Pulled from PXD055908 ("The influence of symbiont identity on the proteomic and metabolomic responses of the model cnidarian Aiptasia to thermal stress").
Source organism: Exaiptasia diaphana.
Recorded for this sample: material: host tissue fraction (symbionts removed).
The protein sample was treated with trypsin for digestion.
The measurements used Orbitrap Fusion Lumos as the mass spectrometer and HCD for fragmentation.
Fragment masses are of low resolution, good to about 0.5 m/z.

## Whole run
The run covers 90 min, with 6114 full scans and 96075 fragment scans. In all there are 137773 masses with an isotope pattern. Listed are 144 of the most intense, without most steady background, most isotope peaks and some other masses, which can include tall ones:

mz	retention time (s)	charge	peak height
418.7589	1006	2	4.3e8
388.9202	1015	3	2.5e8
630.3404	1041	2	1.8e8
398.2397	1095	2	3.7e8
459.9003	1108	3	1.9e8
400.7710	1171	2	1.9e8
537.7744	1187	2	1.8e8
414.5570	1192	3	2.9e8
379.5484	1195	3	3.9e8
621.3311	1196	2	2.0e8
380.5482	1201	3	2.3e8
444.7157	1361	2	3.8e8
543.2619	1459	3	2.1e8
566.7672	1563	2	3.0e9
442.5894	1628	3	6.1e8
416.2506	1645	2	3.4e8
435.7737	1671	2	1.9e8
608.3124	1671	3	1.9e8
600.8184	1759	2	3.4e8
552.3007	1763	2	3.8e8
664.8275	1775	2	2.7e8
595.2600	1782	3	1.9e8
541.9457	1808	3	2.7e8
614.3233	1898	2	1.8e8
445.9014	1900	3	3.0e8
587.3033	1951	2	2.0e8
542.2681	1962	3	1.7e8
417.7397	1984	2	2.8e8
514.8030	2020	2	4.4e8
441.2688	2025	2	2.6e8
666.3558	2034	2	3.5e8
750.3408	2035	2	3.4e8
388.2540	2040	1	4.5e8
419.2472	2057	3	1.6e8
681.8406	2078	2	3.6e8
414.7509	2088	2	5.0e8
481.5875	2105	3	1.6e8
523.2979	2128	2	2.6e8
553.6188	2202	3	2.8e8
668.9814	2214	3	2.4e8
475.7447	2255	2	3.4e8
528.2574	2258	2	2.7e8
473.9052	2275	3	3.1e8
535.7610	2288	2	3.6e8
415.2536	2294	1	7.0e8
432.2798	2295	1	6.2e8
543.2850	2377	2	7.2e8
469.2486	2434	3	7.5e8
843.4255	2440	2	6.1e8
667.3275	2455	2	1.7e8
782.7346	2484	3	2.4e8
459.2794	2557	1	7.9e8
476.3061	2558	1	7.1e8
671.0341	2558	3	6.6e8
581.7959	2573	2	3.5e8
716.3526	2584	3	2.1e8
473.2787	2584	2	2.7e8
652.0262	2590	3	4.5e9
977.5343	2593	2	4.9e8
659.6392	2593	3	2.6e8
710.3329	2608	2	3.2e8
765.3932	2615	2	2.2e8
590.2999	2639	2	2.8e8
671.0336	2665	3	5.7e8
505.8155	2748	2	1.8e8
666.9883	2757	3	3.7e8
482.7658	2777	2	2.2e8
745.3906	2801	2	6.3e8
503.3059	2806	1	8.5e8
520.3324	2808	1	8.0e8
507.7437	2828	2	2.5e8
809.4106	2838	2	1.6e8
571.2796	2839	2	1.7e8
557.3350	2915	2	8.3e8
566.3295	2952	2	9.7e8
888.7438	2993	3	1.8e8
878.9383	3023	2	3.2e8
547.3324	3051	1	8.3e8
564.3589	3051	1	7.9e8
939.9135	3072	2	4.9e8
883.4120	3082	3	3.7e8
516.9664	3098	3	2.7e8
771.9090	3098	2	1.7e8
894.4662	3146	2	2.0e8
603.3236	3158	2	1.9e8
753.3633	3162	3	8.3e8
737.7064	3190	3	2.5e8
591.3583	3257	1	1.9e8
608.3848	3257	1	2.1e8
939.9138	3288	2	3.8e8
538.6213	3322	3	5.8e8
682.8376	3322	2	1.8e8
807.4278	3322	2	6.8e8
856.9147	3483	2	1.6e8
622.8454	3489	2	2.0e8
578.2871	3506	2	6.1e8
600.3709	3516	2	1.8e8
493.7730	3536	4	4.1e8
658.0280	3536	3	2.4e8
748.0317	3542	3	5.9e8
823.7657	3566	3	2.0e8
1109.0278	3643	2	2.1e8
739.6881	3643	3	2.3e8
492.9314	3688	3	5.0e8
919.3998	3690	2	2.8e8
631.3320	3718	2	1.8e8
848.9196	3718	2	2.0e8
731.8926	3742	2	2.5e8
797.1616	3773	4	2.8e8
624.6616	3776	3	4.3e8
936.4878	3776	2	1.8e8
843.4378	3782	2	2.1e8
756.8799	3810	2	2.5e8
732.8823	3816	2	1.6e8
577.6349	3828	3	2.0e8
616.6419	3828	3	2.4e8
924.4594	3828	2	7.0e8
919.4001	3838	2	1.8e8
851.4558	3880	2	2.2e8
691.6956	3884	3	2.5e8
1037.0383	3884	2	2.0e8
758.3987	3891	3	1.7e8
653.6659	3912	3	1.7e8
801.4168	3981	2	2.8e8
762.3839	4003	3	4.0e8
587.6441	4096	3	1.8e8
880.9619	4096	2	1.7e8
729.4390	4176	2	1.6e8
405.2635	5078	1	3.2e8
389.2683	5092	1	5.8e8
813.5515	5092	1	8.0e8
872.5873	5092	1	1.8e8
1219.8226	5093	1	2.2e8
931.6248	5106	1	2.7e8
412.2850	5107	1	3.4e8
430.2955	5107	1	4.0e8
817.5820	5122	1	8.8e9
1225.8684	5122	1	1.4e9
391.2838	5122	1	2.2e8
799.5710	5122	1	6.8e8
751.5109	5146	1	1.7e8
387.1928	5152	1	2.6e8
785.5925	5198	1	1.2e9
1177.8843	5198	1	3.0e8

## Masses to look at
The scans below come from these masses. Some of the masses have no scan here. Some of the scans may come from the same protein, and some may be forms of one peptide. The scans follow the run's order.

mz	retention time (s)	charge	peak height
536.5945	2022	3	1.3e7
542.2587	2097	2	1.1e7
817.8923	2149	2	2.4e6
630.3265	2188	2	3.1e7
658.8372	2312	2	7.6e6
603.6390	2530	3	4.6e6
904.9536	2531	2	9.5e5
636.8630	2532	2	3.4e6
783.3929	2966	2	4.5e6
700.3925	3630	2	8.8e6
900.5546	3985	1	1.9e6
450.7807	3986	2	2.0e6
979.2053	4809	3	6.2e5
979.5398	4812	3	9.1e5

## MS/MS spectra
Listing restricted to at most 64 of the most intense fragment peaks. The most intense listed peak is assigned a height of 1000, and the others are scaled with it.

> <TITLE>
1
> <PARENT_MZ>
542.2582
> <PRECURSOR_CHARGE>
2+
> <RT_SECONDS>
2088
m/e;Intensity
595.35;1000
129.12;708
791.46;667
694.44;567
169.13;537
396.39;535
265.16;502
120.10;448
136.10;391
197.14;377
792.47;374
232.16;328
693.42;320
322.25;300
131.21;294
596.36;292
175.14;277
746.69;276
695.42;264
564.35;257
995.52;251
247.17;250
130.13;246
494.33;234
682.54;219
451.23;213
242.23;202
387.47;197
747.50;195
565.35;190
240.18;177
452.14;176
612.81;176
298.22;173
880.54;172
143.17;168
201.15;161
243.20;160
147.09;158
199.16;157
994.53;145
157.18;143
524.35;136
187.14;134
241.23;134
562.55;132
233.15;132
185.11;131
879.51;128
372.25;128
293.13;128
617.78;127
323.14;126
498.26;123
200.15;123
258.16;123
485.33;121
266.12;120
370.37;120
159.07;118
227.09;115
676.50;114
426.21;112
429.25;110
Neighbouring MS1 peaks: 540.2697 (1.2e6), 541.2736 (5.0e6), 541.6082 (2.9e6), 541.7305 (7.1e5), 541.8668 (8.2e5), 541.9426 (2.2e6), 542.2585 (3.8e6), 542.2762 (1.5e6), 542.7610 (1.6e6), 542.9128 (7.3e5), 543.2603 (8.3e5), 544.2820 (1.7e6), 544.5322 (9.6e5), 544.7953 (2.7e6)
Peptide call: EYPVTFDGR [0.90]
Source protein: Amine oxidase (A0A913XUI7)
Annotated peaks: 175.14 -> y(1); 232.16 -> y(2); 494.33 -> y(4); 595.35 -> y(5); 298.22 -> y(5)²⁺; 694.44 -> y(6); 791.46 -> y(7); 396.39 -> y(7)²⁺; 293.13 -> b(2); 157.18 -> y(1)-H2O; 372.25 -> b(3)-H2O; 265.16 -> a(2); 120.10 -> imm(F); 136.10 -> imm(Y); 596.36 -> y(5) iso1; 695.42 -> y(6) iso1; 792.47 -> y(7) iso1

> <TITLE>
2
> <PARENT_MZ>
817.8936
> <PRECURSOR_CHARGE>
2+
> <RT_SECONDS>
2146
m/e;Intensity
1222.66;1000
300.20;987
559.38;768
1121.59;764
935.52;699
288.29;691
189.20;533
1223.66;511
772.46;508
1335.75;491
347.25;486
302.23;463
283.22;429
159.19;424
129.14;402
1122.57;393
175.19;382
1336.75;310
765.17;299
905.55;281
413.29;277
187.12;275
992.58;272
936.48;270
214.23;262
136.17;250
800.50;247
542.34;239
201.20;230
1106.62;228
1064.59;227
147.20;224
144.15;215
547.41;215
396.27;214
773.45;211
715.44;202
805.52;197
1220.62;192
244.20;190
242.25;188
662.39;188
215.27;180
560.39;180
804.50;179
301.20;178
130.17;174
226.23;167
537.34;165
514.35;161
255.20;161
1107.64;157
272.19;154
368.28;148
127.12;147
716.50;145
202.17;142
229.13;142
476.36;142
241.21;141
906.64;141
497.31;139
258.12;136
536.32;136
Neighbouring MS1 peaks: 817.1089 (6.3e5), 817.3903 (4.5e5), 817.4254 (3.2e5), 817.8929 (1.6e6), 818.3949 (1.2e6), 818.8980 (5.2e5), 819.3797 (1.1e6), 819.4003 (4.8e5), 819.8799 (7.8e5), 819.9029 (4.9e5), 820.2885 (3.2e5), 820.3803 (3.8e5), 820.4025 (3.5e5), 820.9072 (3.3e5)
Peptide call: SVDLNNSGSVDASELK [0.90]
Source protein: EF-hand domain-containing protein (A0A913YCB4)
Annotated peaks: 147.20 -> y(1); 476.36 -> y(4); 547.41 -> y(5); 662.39 -> y(6); 905.55 -> y(9); 992.58 -> y(10); 1106.62 -> y(11); 1220.62 -> y(12); 187.12 -> b(2); 302.23 -> b(3); 129.14 -> y(1)-H2O; 242.25 -> y(2)-H2O; 159.19 -> a(2); 906.64 -> y(9) iso1; 1107.64 -> y(11) iso1

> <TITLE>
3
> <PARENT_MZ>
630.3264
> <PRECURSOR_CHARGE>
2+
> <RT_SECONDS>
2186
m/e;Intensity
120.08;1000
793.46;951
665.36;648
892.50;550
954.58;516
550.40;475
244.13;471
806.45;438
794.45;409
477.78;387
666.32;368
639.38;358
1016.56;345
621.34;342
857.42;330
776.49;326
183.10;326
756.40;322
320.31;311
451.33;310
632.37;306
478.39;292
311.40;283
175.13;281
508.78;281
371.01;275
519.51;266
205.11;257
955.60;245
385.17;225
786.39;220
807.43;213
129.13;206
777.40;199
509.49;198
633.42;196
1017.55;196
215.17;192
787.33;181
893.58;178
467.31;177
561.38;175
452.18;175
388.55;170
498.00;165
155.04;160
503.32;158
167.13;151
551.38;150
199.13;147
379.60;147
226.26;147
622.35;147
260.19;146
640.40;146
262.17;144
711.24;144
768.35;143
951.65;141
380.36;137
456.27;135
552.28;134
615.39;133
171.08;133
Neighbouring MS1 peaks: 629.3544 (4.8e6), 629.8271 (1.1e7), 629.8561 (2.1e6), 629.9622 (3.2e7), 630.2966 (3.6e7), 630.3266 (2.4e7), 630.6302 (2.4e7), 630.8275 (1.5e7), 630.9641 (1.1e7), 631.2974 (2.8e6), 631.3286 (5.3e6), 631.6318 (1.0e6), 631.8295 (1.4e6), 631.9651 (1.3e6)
Peptide call: FGTPTGPVC(+57.02)VPK [0.99]
Source protein: Amine oxidase (A0A913XUI7)
Annotated peaks: 244.13 -> y(2); 503.32 -> y(4); 756.40 -> y(7); 857.42 -> y(8); 954.58 -> y(9); 477.78 -> y(9)²⁺; 205.11 -> b(2); 561.38 -> b(6); 1016.56 -> b(10); 129.13 -> y(1)-H2O; 385.17 -> b(4)-H2O; 621.34 -> parent-H2O²⁺; 955.60 -> y(9) iso1; 1017.55 -> b(10) iso1

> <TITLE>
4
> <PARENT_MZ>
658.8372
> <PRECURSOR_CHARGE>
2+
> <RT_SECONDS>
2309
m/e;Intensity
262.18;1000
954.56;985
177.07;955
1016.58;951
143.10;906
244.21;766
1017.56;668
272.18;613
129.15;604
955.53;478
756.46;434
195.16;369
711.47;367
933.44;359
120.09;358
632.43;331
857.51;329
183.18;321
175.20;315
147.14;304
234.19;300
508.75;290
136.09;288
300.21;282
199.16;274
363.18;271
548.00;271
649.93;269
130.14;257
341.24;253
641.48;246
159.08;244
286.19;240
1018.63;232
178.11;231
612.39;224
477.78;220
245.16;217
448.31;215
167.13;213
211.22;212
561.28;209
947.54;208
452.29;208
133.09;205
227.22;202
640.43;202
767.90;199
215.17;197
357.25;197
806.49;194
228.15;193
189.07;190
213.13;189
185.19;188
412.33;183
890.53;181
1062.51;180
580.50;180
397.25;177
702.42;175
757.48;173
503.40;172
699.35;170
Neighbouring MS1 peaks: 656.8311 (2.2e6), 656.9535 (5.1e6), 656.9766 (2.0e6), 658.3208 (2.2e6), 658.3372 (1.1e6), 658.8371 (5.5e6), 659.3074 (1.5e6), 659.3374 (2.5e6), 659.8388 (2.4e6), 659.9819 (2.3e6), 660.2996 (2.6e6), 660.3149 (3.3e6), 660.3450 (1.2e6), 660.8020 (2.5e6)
Compared with scan 3, the neutral mass is about 57.02 Da heavier. Recurring here: that scan's y(2), y(4), y(7), y(8), y(9) and y(9)²⁺. Shifted by that mass: scan 3's b(2) to 262.18.
Peptide call: (+57.02)-FGTPTGPVC(+57.02)VPK [0.70]; alternatively another sequence or form [0.30]
Source protein: Amine oxidase (A0A913XUI7), if the peptide is right
Annotated peaks: 147.14 -> y(1); 244.21 -> y(2); 503.40 -> y(4); 699.35 -> y(6); 756.46 -> y(7); 857.51 -> y(8); 954.56 -> y(9); 477.78 -> y(9)²⁺; 262.18 -> b(2); 363.18 -> b(3); 561.28 -> b(5); 129.15 -> y(1)-H2O; 227.22 -> y(2)-NH3; 177.07 -> a(1); 234.19 -> a(2); 649.93 -> parent-H2O²⁺; 120.09 -> imm(F); 757.48 -> y(7) iso1; 955.53 -> y(9) iso1

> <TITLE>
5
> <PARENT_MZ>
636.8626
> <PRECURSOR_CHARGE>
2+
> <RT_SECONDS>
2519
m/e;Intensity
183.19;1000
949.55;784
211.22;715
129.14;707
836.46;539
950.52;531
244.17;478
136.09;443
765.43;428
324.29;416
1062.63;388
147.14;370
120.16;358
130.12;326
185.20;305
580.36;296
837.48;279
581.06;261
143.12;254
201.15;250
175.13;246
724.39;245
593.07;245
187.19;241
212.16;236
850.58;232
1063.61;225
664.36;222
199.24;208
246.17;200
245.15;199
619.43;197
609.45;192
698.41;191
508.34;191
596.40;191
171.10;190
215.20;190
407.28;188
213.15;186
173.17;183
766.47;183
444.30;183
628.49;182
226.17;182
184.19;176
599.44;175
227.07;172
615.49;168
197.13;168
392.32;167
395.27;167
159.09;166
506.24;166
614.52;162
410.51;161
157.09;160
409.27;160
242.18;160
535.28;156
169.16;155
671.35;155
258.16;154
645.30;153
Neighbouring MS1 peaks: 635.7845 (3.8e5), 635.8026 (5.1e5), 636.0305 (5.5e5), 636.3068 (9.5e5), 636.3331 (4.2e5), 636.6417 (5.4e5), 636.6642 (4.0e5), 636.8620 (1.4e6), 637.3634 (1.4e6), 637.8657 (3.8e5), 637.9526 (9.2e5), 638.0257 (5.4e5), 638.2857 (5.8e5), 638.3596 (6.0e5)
Peptide call: IPILATEQYPK [0.99]
Source protein: Isochorismatase-like domain-containing protein (A0A913X9P5)
Annotated peaks: 147.14 -> y(1); 244.17 -> y(2); 407.28 -> y(3); 535.28 -> y(4); 664.36 -> y(5); 765.43 -> y(6); 836.46 -> y(7); 949.55 -> y(8); 1062.63 -> y(9); 580.36 -> y(10)²⁺; 211.22 -> b(2); 324.29 -> b(3); 508.34 -> b(5); 609.45 -> b(6); 129.14 -> y(1)-H2O; 226.17 -> y(2)-H2O; 183.19 -> a(2); 409.27 -> a(4); 136.09 -> imm(Y); 766.47 -> y(6) iso1; 837.48 -> y(7) iso1; 950.52 -> y(8) iso1; 1063.61 -> y(9) iso1

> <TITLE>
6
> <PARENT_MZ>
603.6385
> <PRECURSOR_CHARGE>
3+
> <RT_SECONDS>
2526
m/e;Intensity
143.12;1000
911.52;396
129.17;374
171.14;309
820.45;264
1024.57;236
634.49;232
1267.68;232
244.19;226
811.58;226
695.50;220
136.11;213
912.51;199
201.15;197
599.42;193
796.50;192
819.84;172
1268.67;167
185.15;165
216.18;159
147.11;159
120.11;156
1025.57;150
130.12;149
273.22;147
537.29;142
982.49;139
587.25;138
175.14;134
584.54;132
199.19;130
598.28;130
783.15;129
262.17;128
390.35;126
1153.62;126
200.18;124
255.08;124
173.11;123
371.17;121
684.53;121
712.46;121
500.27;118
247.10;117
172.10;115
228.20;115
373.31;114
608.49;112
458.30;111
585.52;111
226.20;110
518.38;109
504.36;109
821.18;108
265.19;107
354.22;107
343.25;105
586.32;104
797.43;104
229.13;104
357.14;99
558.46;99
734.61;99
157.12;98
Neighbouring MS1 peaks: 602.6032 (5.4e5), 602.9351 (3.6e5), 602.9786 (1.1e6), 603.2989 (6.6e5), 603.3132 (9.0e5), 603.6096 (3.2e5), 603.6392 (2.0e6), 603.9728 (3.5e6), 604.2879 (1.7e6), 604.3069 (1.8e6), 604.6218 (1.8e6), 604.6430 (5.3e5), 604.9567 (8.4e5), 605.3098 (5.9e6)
Peptide call: GLGNTVNEIDTSAFKDK [0.99]
Source protein: Isochorismatase-like domain-containing protein (A0A913X9P5)
Annotated peaks: 147.11 -> y(1); 262.17 -> y(2); 390.35 -> y(3); 537.29 -> y(4); 608.49 -> y(5); 695.50 -> y(6); 796.50 -> y(7); 911.52 -> y(8); 1024.57 -> y(9); 1153.62 -> y(10); 1267.68 -> y(11); 634.49 -> y(11)²⁺; 734.61 -> y(13)²⁺; 819.84 -> y(15)²⁺; 171.14 -> b(2); 228.20 -> b(3); 129.17 -> y(1)-H2O; 244.19 -> y(2)-H2O; 373.31 -> y(3)-NH3; 143.12 -> a(2); 120.11 -> imm(F); 797.43 -> y(7) iso1; 912.51 -> y(8) iso1; 1025.57 -> y(9) iso1; 1268.67 -> y(11) iso1

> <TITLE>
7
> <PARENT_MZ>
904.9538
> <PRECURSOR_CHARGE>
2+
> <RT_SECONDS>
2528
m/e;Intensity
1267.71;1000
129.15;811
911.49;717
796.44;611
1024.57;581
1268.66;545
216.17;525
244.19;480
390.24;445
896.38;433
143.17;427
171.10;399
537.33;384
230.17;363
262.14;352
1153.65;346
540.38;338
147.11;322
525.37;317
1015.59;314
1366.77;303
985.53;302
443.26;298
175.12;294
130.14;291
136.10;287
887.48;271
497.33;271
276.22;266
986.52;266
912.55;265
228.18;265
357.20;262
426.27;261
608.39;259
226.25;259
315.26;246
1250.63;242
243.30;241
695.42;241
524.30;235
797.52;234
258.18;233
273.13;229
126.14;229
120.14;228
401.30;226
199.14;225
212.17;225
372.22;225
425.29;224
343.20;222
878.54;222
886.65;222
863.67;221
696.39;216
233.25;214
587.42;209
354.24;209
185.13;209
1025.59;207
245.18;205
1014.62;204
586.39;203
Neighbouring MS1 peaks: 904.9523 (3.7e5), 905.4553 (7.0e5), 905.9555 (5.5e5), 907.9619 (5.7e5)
Same neutral mass as scan 6, in a different charge state and at about the same time. Shared peaks include scan 6's y(4), y(5), y(6), y(7), y(8), y(9), y(10) and y(11).
Peptide call: GLGNTVNEIDTSAFKDK [0.99]
Source protein: Isochorismatase-like domain-containing protein (A0A913X9P5)
Annotated peaks: 147.11 -> y(1); 262.14 -> y(2); 390.24 -> y(3); 537.33 -> y(4); 608.39 -> y(5); 695.42 -> y(6); 796.44 -> y(7); 911.49 -> y(8); 1024.57 -> y(9); 1153.65 -> y(10); 1267.71 -> y(11); 1366.77 -> y(12); 171.10 -> b(2); 228.18 -> b(3); 443.26 -> b(5); 129.15 -> y(1)-H2O; 244.19 -> y(2)-H2O; 372.22 -> y(3)-H2O; 1250.63 -> y(11)-NH3; 425.29 -> b(5)-H2O; 426.27 -> b(5)-NH3; 524.30 -> b(6)-H2O; 525.37 -> b(6)-NH3; 143.17 -> a(2); 896.38 -> parent-H2O²⁺; 120.14 -> imm(F); 797.52 -> y(7) iso1; 912.55 -> y(8) iso1; 1025.59 -> y(9) iso1; 1268.66 -> y(11) iso1

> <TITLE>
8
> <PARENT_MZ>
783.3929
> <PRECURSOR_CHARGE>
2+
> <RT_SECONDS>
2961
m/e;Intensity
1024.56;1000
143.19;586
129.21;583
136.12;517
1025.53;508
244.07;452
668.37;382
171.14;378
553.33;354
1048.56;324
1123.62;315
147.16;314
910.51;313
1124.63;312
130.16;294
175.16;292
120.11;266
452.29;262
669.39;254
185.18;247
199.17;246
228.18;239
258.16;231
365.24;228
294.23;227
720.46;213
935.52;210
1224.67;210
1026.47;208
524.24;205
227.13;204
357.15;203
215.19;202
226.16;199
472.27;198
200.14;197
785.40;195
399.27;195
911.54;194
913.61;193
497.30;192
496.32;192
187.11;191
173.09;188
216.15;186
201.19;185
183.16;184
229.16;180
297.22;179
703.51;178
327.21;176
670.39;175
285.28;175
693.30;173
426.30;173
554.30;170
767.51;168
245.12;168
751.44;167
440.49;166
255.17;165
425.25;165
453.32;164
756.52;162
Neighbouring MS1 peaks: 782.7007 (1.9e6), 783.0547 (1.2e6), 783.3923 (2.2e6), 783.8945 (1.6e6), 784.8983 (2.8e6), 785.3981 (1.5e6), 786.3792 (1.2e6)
Relative to scan 7, the neutral mass is about 243.12 Da lighter. Shared peaks include that scan's b(2), b(3) and y(1). Shifted by that mass: scan 7's y(4) to 294.23 (y(2) here), y(5) to 365.24 (y(3) here), y(6) to 452.29 (y(4) here), y(7) to 553.33 (y(5) here), y(8) to 668.37 (y(6) here).
Peptide call: GLGNTVNEIDTSAFK [0.99]
Source protein: Isochorismatase-like domain-containing protein (A0A913X9P5)
Annotated peaks: 147.16 -> y(1); 294.23 -> y(2); 365.24 -> y(3); 452.29 -> y(4); 553.33 -> y(5); 668.37 -> y(6); 910.51 -> y(8); 1024.56 -> y(9); 1123.62 -> y(10); 1224.67 -> y(11); 171.14 -> b(2); 228.18 -> b(3); 785.40 -> b(8); 129.21 -> y(1)-H2O; 425.25 -> b(5)-H2O; 426.30 -> b(5)-NH3; 524.24 -> b(6)-H2O; 143.19 -> a(2); 120.11 -> imm(F); 554.30 -> y(5) iso1; 911.54 -> y(8) iso1; 1025.53 -> y(9) iso1

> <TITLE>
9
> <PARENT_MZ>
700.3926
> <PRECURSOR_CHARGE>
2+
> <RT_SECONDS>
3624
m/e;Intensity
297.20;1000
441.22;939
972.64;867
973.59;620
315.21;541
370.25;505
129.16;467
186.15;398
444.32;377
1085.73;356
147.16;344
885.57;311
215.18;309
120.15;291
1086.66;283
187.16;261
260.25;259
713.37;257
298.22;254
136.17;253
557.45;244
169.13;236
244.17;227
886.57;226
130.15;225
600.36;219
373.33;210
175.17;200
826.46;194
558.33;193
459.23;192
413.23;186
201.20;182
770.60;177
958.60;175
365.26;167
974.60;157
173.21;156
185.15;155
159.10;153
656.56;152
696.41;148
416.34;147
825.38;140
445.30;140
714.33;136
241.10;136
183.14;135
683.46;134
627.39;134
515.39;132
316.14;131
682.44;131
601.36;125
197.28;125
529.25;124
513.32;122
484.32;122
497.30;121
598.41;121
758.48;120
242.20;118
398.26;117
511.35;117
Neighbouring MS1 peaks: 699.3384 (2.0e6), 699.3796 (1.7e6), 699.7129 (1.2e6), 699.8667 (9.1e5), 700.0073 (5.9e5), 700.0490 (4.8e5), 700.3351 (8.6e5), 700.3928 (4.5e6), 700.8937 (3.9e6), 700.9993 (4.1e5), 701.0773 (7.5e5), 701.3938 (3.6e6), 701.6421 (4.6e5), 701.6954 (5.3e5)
Peptide call: EGQLSDNVIALIK [0.99]
Source protein: Amine oxidase (A0A913XUI7)
Annotated peaks: 147.16 -> y(1); 260.25 -> y(2); 373.33 -> y(3); 444.32 -> y(4); 557.45 -> y(5); 656.56 -> y(6); 770.60 -> y(7); 885.57 -> y(8); 972.64 -> y(9); 1085.73 -> y(10); 187.16 -> b(2); 315.21 -> b(3); 515.39 -> b(5); 129.16 -> y(1)-H2O; 169.13 -> b(2)-H2O; 297.20 -> b(3)-H2O; 497.30 -> b(5)-H2O; 825.38 -> b(8)-H2O; 826.46 -> b(8)-NH3; 159.10 -> a(2); 445.30 -> y(4) iso1; 886.57 -> y(8) iso1; 973.59 -> y(9) iso1; 1086.66 -> y(10) iso1

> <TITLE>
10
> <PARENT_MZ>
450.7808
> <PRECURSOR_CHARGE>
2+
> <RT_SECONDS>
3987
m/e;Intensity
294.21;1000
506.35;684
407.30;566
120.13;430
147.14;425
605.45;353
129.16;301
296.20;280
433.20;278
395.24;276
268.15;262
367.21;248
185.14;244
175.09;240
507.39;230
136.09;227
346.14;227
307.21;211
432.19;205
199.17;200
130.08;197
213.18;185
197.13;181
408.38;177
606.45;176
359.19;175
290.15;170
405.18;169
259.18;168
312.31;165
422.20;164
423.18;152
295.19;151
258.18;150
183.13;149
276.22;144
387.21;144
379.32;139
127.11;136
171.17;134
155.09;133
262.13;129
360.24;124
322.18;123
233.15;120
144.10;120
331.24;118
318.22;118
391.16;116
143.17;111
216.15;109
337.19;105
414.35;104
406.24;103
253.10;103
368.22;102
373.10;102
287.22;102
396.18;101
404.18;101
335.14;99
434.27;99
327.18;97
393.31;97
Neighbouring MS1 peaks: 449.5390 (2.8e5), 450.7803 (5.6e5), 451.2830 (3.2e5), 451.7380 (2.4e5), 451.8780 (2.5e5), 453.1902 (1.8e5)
Peptide call: (-17.03)-QAIVVIFK [0.99]
Source protein: Amine oxidase (A0A913XUI7)
Annotated peaks: 147.14 -> y(1); 294.21 -> y(2); 407.30 -> y(3); 506.35 -> y(4); 605.45 -> y(5); 183.13 -> b(2); 296.20 -> b(3); 395.24 -> b(4); 129.16 -> y(1)-H2O; 276.22 -> y(2)-H2O; 155.09 -> a(2); 268.15 -> a(3); 120.13 -> imm(F); 396.18 -> b(4) iso1; 408.38 -> y(3) iso1; 507.39 -> y(4) iso1; 606.45 -> y(5) iso1

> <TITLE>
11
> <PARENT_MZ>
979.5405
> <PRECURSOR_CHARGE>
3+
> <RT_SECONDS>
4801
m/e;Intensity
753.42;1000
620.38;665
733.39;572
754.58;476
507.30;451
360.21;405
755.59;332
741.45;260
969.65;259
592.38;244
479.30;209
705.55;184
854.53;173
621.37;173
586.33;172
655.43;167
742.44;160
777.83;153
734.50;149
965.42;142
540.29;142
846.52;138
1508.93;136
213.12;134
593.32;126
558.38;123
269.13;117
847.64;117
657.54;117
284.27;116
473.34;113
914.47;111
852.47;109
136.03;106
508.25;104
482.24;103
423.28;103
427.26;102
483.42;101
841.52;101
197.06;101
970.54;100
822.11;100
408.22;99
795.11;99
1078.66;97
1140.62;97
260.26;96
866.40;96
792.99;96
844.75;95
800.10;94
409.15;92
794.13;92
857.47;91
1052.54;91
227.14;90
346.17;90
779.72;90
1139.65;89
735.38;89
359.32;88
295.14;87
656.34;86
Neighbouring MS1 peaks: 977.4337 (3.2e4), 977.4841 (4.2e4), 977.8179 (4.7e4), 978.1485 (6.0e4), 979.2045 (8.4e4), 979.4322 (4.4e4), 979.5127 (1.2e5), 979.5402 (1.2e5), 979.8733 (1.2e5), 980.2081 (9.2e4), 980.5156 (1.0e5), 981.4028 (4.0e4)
Peptide call: VADSSPVPVILYSVPGNTGIDLPADVVIK isolated at M+1 [0.99]
Source protein: 4-hydroxy-2-oxoglutarate aldolase, mitochondrial (A0A913WQ05)
Annotated peaks: 260.26 -> y(2); 359.32 -> y(3); 741.45 -> y(7); 854.53 -> y(8); 969.65 -> y(9); 1139.65 -> y(11); 1508.93 -> y(15); 1140.62 -> y(22)²⁺; 753.42 -> b(8); 852.47 -> b(9); 965.42 -> b(10); 1078.66 -> b(11); 705.55 -> b(14)-H2O²⁺; 136.03 -> imm(Y); 742.44 -> y(7) iso1; 754.58 -> b(8) iso1; 970.54 -> y(9) iso1

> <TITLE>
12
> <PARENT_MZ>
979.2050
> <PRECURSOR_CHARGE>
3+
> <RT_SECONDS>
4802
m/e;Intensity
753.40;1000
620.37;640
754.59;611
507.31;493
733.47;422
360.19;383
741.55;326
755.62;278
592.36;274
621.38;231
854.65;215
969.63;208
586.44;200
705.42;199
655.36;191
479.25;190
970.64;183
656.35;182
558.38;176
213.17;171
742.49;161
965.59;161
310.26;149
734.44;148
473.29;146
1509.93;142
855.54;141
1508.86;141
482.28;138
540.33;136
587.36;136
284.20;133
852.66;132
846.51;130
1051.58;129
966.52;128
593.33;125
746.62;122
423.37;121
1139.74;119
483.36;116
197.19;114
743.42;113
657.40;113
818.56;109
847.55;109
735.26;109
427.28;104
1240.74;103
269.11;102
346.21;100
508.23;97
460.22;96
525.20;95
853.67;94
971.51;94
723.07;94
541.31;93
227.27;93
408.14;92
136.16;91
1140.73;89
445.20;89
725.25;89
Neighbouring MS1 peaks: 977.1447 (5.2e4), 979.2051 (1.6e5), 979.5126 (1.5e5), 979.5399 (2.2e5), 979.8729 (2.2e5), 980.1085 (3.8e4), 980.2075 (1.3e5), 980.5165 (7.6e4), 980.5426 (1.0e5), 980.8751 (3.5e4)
Peptide call: VADSSPVPVILYSVPGNTGIDLPADVVIK [0.90]
Source protein: 4-hydroxy-2-oxoglutarate aldolase, mitochondrial (A0A913WQ05)
Annotated peaks: 741.55 -> y(7); 854.65 -> y(8); 969.63 -> y(9); 1139.74 -> y(11); 1240.74 -> y(12); 1508.86 -> y(15); 460.22 -> b(5); 753.40 -> b(8); 965.59 -> b(10); 705.42 -> b(14)-H2O²⁺; 136.16 -> imm(Y); 742.49 -> y(7) iso1; 754.59 -> b(8) iso1; 855.54 -> y(8) iso1; 1509.93 -> y(15) iso1

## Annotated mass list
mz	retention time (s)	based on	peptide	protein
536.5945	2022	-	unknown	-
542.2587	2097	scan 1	EYPVTFDGR	Amine oxidase (A0A913XUI7)
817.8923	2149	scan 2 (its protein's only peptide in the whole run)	SVDLNNSGSVDASELK	EF-hand domain-containing protein (A0A913YCB4) (rests on one peptide)
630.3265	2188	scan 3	FGTPTGPVC(+57.02)VPK	Amine oxidase (A0A913XUI7)
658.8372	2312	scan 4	(+57.02)-FGTPTGPVC(+57.02)VPK (uncertain)	Amine oxidase (A0A913XUI7), if the peptide is right
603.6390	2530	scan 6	GLGNTVNEIDTSAFKDK	Isochorismatase-like domain-containing protein (A0A913X9P5)
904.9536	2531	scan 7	GLGNTVNEIDTSAFKDK	Isochorismatase-like domain-containing protein (A0A913X9P5)
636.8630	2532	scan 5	IPILATEQYPK	Isochorismatase-like domain-containing protein (A0A913X9P5)
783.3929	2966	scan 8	GLGNTVNEIDTSAFK	Isochorismatase-like domain-containing protein (A0A913X9P5)
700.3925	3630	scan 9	EGQLSDNVIALIK	Amine oxidase (A0A913XUI7)
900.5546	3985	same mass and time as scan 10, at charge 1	(-17.03)-QAIVVIFK	Amine oxidase (A0A913XUI7)
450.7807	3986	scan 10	(-17.03)-QAIVVIFK	Amine oxidase (A0A913XUI7)
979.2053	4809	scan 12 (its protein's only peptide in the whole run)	VADSSPVPVILYSVPGNTGIDLPADVVIK	4-hydroxy-2-oxoglutarate aldolase, mitochondrial (A0A913WQ05) (rests on one peptide)
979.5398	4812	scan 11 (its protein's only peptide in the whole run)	VADSSPVPVILYSVPGNTGIDLPADVVIK isolated at M+1	4-hydroxy-2-oxoglutarate aldolase, mitochondrial (A0A913WQ05) (rests on one peptide)

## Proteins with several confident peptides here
- Scans 1, 3, 9 and 10: 4 peptides of Amine oxidase (A0A913XUI7). These scans cover residues 105-117, 140-147 and 772-792 of its 795 residues. Scan 4 may belong here too.
- Scans 5, 6, 7 and 8: 3 peptides of Isochorismatase-like domain-containing protein (A0A913X9P5). These scans cover residues 50-77 of its 197 residues.